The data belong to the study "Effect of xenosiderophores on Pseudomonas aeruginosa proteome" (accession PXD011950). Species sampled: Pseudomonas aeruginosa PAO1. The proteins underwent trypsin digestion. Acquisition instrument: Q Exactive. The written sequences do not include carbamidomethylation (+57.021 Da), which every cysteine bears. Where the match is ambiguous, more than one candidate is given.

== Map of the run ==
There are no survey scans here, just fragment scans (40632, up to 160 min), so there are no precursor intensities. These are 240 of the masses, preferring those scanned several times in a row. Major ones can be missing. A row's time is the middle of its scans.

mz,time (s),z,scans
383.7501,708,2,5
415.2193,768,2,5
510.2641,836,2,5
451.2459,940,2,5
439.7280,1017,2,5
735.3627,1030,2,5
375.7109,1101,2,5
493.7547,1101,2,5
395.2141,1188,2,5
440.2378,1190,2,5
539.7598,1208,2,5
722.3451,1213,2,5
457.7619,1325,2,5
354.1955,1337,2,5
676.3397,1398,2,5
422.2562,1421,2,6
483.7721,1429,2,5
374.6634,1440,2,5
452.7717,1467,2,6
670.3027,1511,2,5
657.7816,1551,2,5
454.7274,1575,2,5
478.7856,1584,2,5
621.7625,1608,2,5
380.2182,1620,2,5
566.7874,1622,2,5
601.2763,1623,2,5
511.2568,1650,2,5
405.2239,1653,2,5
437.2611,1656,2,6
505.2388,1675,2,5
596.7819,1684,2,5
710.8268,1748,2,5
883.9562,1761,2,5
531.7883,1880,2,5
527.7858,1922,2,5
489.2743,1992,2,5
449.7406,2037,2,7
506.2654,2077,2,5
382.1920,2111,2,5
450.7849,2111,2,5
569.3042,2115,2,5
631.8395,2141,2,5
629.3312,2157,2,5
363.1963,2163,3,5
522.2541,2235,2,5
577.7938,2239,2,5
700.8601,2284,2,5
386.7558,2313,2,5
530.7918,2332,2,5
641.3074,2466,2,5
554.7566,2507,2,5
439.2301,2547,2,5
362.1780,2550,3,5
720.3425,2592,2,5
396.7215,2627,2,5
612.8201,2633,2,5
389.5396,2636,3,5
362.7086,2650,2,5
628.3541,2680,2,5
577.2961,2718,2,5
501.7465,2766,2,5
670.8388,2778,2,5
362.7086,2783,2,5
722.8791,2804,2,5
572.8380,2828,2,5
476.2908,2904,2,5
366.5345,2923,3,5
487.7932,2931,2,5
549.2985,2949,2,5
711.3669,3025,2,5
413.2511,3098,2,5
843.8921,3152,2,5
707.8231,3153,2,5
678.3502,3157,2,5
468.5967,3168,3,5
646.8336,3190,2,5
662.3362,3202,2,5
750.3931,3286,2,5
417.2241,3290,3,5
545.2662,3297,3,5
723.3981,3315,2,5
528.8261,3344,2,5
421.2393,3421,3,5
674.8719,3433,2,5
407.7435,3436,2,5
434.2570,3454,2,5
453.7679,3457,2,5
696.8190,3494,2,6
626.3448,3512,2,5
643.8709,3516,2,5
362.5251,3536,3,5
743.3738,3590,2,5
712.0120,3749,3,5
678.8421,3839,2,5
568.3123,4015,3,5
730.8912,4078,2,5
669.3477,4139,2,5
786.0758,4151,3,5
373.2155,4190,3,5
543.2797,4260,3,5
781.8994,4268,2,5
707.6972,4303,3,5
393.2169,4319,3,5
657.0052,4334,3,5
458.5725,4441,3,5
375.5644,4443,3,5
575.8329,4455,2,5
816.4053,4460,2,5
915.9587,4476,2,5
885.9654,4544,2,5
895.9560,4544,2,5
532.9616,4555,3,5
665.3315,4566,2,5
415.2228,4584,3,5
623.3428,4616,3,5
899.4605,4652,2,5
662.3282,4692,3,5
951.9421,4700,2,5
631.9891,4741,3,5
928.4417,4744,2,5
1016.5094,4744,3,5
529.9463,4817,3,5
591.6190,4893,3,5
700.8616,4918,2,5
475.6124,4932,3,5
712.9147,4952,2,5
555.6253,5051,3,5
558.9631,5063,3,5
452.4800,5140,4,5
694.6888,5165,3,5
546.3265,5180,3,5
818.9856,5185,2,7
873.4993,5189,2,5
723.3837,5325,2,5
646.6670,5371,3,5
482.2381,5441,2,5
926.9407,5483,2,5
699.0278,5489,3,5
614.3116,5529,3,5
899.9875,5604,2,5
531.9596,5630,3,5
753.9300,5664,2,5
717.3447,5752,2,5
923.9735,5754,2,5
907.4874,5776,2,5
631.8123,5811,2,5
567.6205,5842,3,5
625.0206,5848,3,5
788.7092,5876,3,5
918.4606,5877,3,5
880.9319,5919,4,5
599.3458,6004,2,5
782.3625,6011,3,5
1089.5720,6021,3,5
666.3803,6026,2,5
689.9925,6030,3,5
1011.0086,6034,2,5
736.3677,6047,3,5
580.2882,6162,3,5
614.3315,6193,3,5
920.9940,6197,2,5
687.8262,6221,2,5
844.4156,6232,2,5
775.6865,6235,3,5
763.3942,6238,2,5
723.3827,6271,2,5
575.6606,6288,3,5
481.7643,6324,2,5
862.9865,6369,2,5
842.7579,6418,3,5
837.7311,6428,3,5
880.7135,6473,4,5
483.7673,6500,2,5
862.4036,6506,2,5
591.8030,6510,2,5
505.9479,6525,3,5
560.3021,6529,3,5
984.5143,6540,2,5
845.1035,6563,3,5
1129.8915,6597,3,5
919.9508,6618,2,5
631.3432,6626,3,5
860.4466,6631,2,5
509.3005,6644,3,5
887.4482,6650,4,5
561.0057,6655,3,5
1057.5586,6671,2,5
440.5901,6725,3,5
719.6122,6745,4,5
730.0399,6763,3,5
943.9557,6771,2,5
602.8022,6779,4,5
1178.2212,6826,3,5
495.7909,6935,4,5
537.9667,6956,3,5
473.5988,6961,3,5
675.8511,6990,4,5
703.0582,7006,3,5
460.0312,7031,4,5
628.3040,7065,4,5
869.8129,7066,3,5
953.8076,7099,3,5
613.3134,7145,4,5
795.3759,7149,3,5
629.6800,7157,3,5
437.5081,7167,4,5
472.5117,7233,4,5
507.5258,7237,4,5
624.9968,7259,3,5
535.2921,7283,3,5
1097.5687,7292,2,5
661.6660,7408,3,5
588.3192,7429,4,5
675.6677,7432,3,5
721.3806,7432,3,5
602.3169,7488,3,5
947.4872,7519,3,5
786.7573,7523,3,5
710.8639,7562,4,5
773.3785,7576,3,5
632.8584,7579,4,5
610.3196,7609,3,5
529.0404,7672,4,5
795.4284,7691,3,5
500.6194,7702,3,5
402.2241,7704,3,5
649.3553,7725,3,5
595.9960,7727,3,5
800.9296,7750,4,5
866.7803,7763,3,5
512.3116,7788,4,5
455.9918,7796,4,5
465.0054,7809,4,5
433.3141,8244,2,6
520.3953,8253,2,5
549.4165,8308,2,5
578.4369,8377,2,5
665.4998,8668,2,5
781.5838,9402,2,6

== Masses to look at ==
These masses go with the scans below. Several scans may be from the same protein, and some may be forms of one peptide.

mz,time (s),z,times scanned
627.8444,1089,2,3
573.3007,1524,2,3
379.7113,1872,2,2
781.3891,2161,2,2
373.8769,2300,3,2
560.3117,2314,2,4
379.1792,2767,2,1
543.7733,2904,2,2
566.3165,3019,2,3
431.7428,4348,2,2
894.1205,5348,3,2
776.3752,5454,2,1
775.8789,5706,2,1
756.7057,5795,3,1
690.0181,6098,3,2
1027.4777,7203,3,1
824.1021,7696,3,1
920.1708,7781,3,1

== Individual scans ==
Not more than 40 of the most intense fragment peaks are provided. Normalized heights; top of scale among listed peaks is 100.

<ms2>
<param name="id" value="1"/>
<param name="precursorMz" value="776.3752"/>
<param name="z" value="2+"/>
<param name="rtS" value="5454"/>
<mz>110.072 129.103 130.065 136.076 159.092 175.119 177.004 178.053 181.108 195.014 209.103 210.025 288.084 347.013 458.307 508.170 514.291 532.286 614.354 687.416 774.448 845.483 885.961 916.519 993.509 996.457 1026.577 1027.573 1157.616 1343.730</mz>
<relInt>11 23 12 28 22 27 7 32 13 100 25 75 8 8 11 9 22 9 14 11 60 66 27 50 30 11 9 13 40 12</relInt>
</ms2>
Fragment assignments:
  175.119 y1
  458.307 y4
  687.416 y7
  774.448 y8
  845.483 y9
  916.519 y10
  508.170 b5
  1026.577 y11-18
  288.084 int N(deam)GD
  136.076 Imm-Y
Rank 1: YGN(deam)GDQAASSAAGLLR (prob. 90%)
Protein: YhdP central domain-containing protein (PA4476, Q9HVU5)

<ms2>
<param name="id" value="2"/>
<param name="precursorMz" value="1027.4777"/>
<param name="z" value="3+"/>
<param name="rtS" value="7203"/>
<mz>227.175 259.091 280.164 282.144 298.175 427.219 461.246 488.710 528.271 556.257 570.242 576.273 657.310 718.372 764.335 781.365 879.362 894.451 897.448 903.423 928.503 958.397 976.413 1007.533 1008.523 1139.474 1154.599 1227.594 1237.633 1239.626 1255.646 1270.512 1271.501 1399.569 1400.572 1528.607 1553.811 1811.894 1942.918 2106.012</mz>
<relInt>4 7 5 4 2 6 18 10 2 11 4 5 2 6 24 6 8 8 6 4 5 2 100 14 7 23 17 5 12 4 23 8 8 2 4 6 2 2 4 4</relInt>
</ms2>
Fragment assignments:
  461.246 y4
  576.273 y5
  764.335 y7
  879.362 y8
  976.413 y9
  488.710 y9(2+)
  1139.474 y10
  570.242 y10(2+)
  1270.512 y11
  1399.569 y12
  1528.607 y13
  227.175 b2
  781.365 b7
  894.451 b8
  1007.533 b9
  1154.599 b10
  1255.646 b11
  958.397 y9-18
  1237.633 b11-18
  718.372 b13-18(2+)
  259.091 int EE
  280.164 int PTV-18
  298.175 int PTV
  427.219 int PTVE
  556.257 int PTVEE
Rank 1: LLEAGCHLLFTPTVEEMYPDGMDGQTR (prob. 99%)
Protein: Pantothenate synthetase (panC, Q9HV69)

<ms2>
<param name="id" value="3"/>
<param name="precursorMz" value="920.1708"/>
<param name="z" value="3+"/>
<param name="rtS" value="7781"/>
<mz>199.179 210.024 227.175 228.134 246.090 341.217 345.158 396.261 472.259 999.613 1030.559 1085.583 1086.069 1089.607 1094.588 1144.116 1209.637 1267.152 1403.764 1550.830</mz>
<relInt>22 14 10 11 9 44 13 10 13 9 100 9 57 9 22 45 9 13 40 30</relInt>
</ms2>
Fragment assignments:
  1089.607 y9
  1403.764 y12
  1550.830 y13
  1030.559 y18(2+)
  1094.588 y19(2+)
  1144.116 y20(2+)
  1209.637 y21(2+)
  227.175 b2
  341.217 b3
  472.259 b4
  1085.583 y19-18(2+)
  1086.069 y19-17(2+)
  199.179 a2
  228.134 int LN
  246.090 int NM
  345.158 int NMV
Rank 1: LLNMVQPDLALFGEKDFQQLAVIR (prob. 90%)
Protein: Pantothenate synthetase (panC, Q9HV69)

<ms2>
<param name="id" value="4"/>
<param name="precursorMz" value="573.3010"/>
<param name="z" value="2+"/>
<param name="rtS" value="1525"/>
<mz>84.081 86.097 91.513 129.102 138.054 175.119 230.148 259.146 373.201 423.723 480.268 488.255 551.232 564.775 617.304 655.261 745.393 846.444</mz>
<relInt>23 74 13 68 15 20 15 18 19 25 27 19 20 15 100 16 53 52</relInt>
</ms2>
Fragment assignments:
  175.119 y1
  488.255 y4
  617.304 y5
  745.393 y6
  373.201 y6(2+)
  846.444 y7
  423.723 y7(2+)
  480.268 y8(2+)
  230.148 int TK
  84.081 Imm-K-17
  86.097 Imm-L/I
Rank 1: ADLTKEQANR (prob. 99%)
Protein: DNA-binding protein HU-alpha (hupA, Q9HTL0)

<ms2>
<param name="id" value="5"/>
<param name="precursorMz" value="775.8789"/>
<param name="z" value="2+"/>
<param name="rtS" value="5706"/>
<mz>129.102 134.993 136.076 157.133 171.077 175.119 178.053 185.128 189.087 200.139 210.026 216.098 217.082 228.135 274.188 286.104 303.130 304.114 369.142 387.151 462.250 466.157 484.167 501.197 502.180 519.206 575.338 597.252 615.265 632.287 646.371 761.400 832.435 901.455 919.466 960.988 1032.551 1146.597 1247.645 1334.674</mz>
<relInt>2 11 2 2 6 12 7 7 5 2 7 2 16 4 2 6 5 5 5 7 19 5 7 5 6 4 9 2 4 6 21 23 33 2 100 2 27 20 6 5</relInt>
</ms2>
Fragment assignments:
  175.119 y1
  274.188 y2
  462.250 y4
  575.338 y5
  646.371 y6
  761.400 y7
  832.435 y8
  919.466 y9
  1032.551 y10
  1146.597 y11
  1247.645 y12
  1334.674 y13
  217.082 b2
  304.114 b3
  519.206 b5
  632.287 b6
  901.455 y9-18
  286.104 b3-18
  387.151 b4-18
  501.197 b5-18
  502.180 b5-17
  615.265 b6-17
  189.087 a2
  157.133 int AI-28
  185.128 int AI
  200.139 int NL-28
  216.098 int TN
  228.135 int NL
  303.130 int STN
Rank 1: TDSTNLSADAIGMVR (prob. 99%)
Protein: DNA topoisomerase 1 (topA, Q9HZJ5)

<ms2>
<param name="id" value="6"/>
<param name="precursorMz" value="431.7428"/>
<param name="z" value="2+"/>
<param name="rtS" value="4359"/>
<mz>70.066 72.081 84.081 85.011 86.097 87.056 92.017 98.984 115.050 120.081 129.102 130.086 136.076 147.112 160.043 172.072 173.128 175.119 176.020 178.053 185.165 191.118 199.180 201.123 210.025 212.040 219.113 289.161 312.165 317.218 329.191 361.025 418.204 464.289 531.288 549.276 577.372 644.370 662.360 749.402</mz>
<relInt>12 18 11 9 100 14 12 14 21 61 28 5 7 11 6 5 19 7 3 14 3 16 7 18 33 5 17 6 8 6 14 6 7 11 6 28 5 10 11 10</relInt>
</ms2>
Fragment assignments:
  175.119 y1
  329.191 y3
  549.276 y5
  662.360 y6
  749.402 y7
  201.123 b2
  312.165 y3-17
  173.128 a2
  70.066 Imm-P
  86.097 Imm-L/I
  136.076 Imm-Y
Rank 1: LSLGYPGR (prob. 98%)
Protein: AAA family ATPase (DT376_09895, A0A367MCB4)

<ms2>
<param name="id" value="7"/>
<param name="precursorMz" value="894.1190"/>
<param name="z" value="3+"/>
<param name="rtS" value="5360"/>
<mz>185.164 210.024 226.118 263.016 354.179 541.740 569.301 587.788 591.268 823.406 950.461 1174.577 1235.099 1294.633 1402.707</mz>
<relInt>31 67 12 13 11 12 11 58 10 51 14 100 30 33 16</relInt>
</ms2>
Fragment assignments:
  1174.577 y10
  587.788 y10(2+)
  950.461 y17(2+)
  823.406 y22(3+)
  1294.633 b12
  185.164 a2
  226.118 int PQ
  354.179 int PQQ
  569.301 int PQQSK
Rank 1: VLPQQSKPGEDDVLPEMKEGENLK (prob. 60%)
Protein: DNA topoisomerase 1 (topA, Q9HZJ5), if the peptide is right

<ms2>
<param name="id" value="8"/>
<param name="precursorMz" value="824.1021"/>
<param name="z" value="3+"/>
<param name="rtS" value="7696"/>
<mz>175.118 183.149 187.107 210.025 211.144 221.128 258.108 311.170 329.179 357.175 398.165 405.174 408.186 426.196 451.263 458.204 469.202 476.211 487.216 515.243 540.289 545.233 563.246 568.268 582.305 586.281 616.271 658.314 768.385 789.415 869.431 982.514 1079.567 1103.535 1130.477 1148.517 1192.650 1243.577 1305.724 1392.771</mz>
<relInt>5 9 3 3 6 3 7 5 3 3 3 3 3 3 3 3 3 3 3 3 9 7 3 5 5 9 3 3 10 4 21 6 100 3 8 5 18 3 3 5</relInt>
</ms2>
Fragment assignments:
  175.118 y1
  563.246 y5
  982.514 b8
  1079.567 b9
  540.289 b9(2+)
  1192.650 b10
  1305.724 b11
  545.233 y5-18
  183.149 int PI-28
  211.144 int PI
Rank 1: LREQNNQVPIIMLTAKGDEGSR at M+1 (prob. 65%)
Protein: DNA-binding dual transcriptional regulator OmpR (amgR, Q9HTY9), if the peptide is right

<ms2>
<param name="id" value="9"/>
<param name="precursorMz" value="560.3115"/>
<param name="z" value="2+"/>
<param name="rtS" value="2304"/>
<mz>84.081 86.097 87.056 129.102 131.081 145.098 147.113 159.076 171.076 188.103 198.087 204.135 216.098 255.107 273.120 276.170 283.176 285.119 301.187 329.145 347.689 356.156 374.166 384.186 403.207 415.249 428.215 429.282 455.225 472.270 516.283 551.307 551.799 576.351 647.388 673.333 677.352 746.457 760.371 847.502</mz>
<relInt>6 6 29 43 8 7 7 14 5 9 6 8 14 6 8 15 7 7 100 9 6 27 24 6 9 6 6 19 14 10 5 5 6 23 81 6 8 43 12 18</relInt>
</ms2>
Fragment assignments:
  147.113 y1
  204.135 y2
  301.187 y3
  429.282 y4
  576.351 y5
  647.388 y6
  746.457 y7
  847.502 y8
  159.076 b2
  273.120 b3
  374.166 b4
  129.102 y1-18
  283.176 y3-18
  415.249 y8-18(2+)
  472.270 y9-18(2+)
  516.283 y10-17(2+)
  255.107 b3-18
  356.156 b4-18
  455.225 b5-18
  673.333 b7-18
  131.081 a2
  551.307 precursor-18(2+)
  551.799 precursor-17(2+)
  188.103 int NT-28
  198.087 int NT-18
  216.098 int NT
  276.170 int FK
  84.081 Imm-K-17
  87.056 Imm-N
Rank 1: ASNTVAFKPGK (prob. 99%)
Protein: DNA-binding protein HU-alpha (hupA, Q9HTL0)

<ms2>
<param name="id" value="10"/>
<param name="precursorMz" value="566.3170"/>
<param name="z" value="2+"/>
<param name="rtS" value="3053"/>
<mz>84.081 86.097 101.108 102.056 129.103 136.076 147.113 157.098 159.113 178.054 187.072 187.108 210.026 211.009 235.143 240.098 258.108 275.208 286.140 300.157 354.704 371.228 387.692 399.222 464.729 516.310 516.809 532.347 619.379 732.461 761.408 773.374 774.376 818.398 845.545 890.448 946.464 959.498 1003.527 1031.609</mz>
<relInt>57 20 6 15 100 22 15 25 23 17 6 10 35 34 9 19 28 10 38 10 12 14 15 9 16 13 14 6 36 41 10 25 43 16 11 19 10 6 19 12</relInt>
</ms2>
Fragment assignments:
  147.113 y1
  761.408 y7
  890.448 y8
  1003.527 y9
  371.228 b3
  129.103 y1-18
  101.108 a1
  84.081 Imm-K-17
  86.097 Imm-L/I
  102.056 Imm-E
Rank 1: KLEVAEVSEK (prob. 90%)
Protein: DNA topoisomerase 1 (topA, Q9HZJ5)
Probable co-eluting peptide: VGEIISGTVKK [z=2] - b2 157.098, y2 275.208, b3 286.140, b4 399.222, y5 532.347, y6 619.379, y7 732.461, y8 845.545, y10 1031.609

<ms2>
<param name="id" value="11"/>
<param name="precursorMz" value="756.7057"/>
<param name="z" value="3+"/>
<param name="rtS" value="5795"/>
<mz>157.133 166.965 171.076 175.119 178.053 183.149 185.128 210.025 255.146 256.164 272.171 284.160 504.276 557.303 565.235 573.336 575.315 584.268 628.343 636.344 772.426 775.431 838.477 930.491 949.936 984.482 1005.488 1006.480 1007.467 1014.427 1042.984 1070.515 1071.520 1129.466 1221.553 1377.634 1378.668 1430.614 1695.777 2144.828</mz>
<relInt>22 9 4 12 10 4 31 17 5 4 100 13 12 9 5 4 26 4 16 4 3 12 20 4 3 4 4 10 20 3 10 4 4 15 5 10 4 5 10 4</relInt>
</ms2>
Fragment assignments:
  175.119 y1
  272.171 y2
  557.303 y5
  628.343 y6
  838.477 y8
  1430.614 b13
  255.146 y2-17
  171.076 b2-18
  284.160 b3-18
  584.268 int PDENK
Rank 1: STLPDENKVEDSDPLAAVDPR (prob. 90%)
Protein: YhdP central domain-containing protein (PA4476, Q9HVU5)
Probable co-eluting peptide: ALAPCELHGVSEDDSIASIER [z=3] - b2 185.128, b3 256.164, y4 504.276, y5 575.315, y7 775.431, y9 1005.488, y11 1221.553

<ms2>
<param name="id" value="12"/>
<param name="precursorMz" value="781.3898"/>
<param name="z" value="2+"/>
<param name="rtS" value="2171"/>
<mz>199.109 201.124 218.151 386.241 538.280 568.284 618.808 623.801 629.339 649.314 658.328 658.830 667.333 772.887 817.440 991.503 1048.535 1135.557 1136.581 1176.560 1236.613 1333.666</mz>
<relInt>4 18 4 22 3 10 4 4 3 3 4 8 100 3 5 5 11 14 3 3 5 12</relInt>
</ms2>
Fragment assignments:
  218.151 y2
  386.241 y4
  817.440 y8
  991.503 y10
  1048.535 y11
  1135.557 y12
  568.284 y12(2+)
  1236.613 y13
  618.808 y13(2+)
  1333.666 y14
  667.333 y14(2+)
  1176.560 b12
  658.328 y14-18(2+)
  658.830 y14-17(2+)
  201.124 a2
  772.887 precursor-17(2+)
  199.109 int PT
Rank 1: DLPTSGSSSSKEPAAK (prob. 99%)
Protein: DNA topoisomerase 1 (topA, Q9HZJ5)

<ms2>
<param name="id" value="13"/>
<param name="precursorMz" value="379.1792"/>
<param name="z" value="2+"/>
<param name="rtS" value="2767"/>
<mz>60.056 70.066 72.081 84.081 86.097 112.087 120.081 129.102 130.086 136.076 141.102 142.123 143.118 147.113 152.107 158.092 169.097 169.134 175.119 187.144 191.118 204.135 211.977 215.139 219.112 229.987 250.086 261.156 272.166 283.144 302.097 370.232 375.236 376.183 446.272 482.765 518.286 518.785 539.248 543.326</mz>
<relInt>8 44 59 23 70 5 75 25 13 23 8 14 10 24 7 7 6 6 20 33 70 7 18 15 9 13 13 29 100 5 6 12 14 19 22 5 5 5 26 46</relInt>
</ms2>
Fragment assignments:
  147.113 y1
  204.135 y2
  261.156 y3
  376.183 y4
  539.248 y5
  219.112 b2
  129.102 y1-18
  130.086 y1-17
  191.118 a2
  84.081 Imm-K-17
  120.081 Imm-F
  136.076 Imm-Y
Rank 1: AFYDGGK (prob. 99%)
Protein: DNA topoisomerase 1 (topA, Q9HZJ5)

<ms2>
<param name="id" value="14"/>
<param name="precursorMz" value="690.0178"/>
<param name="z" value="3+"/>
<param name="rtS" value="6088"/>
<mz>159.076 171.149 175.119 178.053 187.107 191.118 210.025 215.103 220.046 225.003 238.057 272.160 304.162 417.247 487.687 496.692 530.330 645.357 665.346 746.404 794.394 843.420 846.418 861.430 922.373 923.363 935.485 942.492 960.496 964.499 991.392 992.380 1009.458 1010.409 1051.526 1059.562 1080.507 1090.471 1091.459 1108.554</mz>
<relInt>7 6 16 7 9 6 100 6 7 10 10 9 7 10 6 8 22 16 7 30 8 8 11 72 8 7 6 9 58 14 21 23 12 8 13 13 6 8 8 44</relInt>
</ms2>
Fragment assignments:
  175.119 y1
  304.162 y2
  417.247 y3
  1009.458 y8
  1059.562 b11
  191.118 a2
Rank 1: FAISAIGISAQHQPDDLER (prob. 60%)
Protein: HTH-type transcriptional repressor AllR (PA1015, Q9I4V8), if the peptide is right
Probable co-eluting peptide: EYHNTNYSVVDTDLIER [z=3] - y4 530.330, y5 645.357, y6 746.404, y7 861.430, b7 922.373, y8 960.496

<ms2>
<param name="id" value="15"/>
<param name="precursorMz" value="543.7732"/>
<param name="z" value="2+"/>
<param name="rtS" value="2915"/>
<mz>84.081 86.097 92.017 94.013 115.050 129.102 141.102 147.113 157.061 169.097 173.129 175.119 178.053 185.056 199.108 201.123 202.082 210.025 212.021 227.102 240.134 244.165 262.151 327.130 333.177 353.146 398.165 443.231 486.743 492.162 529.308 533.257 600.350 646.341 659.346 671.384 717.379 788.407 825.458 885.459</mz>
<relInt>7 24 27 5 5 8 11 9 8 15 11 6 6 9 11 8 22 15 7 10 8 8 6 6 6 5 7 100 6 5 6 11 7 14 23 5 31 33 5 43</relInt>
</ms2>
Fragment assignments:
  147.113 y1
  333.177 y3
  533.257 y5
  646.341 y6
  717.379 y7
  788.407 y8
  885.459 y9
  202.082 b2
  129.102 y1-18
  185.056 b2-17
  353.146 b4-17
  141.102 int PA-28
  169.097 int PA
  240.134 int PAA
  84.081 Imm-K-17
  86.097 Imm-L/I
Rank 1: SNPAALAEGEK (prob. 99%)
Protein: DNA-binding dual transcriptional regulator OmpR (amgR, Q9HTY9)

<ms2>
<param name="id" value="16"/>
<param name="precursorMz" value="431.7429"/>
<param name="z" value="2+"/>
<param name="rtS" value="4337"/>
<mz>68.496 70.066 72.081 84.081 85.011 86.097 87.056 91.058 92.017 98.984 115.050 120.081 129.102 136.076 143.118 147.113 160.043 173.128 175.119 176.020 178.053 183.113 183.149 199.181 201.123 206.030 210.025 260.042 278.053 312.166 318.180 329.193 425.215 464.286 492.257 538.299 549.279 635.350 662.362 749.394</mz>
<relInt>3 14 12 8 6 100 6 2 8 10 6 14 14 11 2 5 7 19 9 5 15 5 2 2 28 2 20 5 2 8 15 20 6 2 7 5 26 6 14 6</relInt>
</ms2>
Same precursor as scan 6 and at about the same time. Recurring here: scan 6's b2, y1, y3, y5, y6 and y7.
Fragment assignments:
  175.119 y1
  329.193 y3
  492.257 y4
  549.279 y5
  662.362 y6
  749.394 y7
  201.123 b2
  312.166 y3-17
  183.113 b2-18
  173.128 a2
  70.066 Imm-P
  86.097 Imm-L/I
  136.076 Imm-Y
Rank 1: LSLGYPGR (prob. 99%)
Protein: AAA family ATPase (DT376_09895, A0A367MCB4)

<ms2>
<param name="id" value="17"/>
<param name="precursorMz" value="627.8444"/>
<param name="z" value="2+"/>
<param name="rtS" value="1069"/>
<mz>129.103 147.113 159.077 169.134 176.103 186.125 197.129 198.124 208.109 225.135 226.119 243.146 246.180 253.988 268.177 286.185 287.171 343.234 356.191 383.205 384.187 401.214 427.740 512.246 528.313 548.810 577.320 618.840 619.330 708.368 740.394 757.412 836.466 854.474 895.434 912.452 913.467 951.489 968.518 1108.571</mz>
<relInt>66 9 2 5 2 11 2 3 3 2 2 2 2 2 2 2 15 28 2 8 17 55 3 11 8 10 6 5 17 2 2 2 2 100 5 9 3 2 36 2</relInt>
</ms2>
Fragment assignments:
  147.113 y1
  246.180 y2
  343.234 y3
  528.313 y5
  757.412 y7
  854.474 y8
  427.740 y8(2+)
  968.518 y9
  548.810 y10(2+)
  577.320 y11(2+)
  159.077 b2
  287.171 b3
  401.214 b4
  912.452 b9
  1108.571 b11
  129.103 y1-18
  740.394 y7-17
  836.466 y8-18
  951.489 y9-17
  383.205 b4-18
  384.187 b4-17
  895.434 b9-17
  618.840 precursor-18(2+)
  619.330 precursor-17(2+)
  169.134 int PV-28
  186.125 int GK
  197.129 int PV
  198.124 int PQ-28
  226.119 int PQ
  243.146 int KN
  512.246 int PQTGQ
Rank 1: TGKNPQTGQPVK (prob. 99%)
Protein: DNA-binding protein HU-alpha (hupA, Q9HTL0)

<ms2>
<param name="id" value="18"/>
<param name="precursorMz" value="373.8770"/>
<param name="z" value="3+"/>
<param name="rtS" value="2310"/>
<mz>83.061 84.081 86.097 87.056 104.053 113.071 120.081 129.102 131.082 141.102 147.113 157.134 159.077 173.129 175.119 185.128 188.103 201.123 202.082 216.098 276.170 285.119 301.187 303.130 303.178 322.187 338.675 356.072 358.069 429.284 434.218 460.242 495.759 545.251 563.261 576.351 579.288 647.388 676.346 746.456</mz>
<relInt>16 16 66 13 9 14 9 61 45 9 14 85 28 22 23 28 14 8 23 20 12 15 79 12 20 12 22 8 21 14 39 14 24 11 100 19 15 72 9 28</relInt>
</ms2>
Same neutral mass as scan 9, at another charge and at about the same time. The peaks in common include that scan's b2, y1, y3, y4, y5, y6 and y7.
Fragment assignments:
  147.113 y1
  301.187 y3
  429.284 y4
  576.351 y5
  647.388 y6
  746.456 y7
  159.077 b2
  129.102 y1-18
  131.082 a2
  285.119 int SNT-18
  303.130 int SNT
  84.081 Imm-K-17
  87.056 Imm-N
  120.081 Imm-F
Rank 1: ASNTVAFKPGK (prob. 99%)
Protein: DNA-binding protein HU-alpha (hupA, Q9HTL0)

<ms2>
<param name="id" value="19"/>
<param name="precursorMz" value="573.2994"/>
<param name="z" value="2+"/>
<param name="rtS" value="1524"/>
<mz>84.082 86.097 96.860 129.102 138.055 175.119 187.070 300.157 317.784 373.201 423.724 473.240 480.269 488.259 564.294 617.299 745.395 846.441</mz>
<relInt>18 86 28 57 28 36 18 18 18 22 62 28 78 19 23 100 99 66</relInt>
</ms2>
Same precursor as scan 4 and at about the same time. The peaks in common include that scan's y1, y4, y5, y6, y6(2+), y7, y7(2+) and y8(2+).
Fragment assignments:
  175.119 y1
  488.259 y4
  617.299 y5
  745.395 y6
  373.201 y6(2+)
  846.441 y7
  423.724 y7(2+)
  480.269 y8(2+)
  187.070 b2
  300.157 b3
  564.294 precursor-18(2+)
  84.082 Imm-K-17
  86.097 Imm-L/I
Rank 1: ADLTKEQANR (prob. 99%)
Protein: DNA-binding protein HU-alpha (hupA, Q9HTL0)

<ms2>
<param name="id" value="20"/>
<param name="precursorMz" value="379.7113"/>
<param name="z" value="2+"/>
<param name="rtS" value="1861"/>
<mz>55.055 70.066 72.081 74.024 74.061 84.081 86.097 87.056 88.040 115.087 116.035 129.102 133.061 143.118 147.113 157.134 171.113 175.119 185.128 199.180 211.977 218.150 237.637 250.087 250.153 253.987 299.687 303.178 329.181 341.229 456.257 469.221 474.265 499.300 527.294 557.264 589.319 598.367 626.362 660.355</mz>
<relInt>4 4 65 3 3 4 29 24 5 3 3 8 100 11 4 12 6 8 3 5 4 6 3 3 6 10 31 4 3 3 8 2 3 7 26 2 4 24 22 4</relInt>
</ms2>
Fragment assignments:
  133.061 y1
  185.128 b2
  341.229 b3
  456.257 b4
  527.294 b5
  626.362 b6
  116.035 y1-17
  557.264 y5-17
  157.134 a2
  499.300 a5
  598.367 a6
  143.118 int AV-28
  171.113 int AV
  72.081 Imm-V
  86.097 Imm-L/I
  87.056 Imm-N
  88.040 Imm-D
Rank 1: ALRDAVN (prob. 99%)
Protein: DNA-binding protein HU-alpha (hupA, Q9HTL0)

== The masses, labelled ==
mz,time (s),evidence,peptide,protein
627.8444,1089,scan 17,TGKNPQTGQPVK,hupA
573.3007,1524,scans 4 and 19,ADLTKEQANR,hupA
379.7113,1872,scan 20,ALRDAVN,hupA
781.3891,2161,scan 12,DLPTSGSSSSKEPAAK,topA
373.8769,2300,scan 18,ASNTVAFKPGK,hupA
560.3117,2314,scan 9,ASNTVAFKPGK,hupA
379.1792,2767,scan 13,AFYDGGK,topA
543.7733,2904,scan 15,SNPAALAEGEK,amgR
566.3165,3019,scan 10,KLEVAEVSEK,topA
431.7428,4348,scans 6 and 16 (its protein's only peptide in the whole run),LSLGYPGR,AAA family ATPase (A0A367MCB4) (rests on one peptide)
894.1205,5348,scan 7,VLPQQSKPGEDDVLPEMKEGENLK (uncertain),"topA, if the peptide is right"
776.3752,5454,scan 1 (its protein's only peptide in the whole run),YGN(deam)GDQAASSAAGLLR,YhdP central domain-containing protein (Q9HVU5) (rests on one peptide)
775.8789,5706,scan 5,TDSTNLSADAIGMVR,topA
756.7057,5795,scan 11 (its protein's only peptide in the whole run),STLPDENKVEDSDPLAAVDPR,YhdP central domain-containing protein (Q9HVU5) (rests on one peptide)
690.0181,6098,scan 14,FAISAIGISAQHQPDDLER (uncertain),"HTH-type transcriptional repressor AllR (Q9I4V8), if the peptide is right"
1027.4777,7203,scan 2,LLEAGCHLLFTPTVEEMYPDGMDGQTR,panC
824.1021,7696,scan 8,LREQNNQVPIIMLTAKGDEGSR at M+1 (uncertain),"amgR, if the peptide is right"
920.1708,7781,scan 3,LLNMVQPDLALFGEKDFQQLAVIR,panC

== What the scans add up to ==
- Scans 1 and 11: 2 peptides of YhdP central domain-containing protein (PA4476, Q9HVU5). These scans cover residues 901-916 and 981-1001 of its 1276 residues.
- Scans 2 and 3: 2 peptides of Pantothenate synthetase (panC, Q9HV69). These scans cover residues 82-108 and 137-160 of its 283 residues.
- Scans 4, 9, 17, 18, 19 and 20: 4 peptides of DNA-binding protein HU-alpha (hupA, Q9HTL0). These scans cover residues 14-23, 59-70 and 73-90 of its 90 residues.
- Scans 5, 10, 12 and 13: 4 peptides of DNA topoisomerase 1 (topA, Q9HZJ5). These scans cover residues 36-51, 327-341, 579-588 and 855-861 of its 868 residues. Scan 7 may belong here too.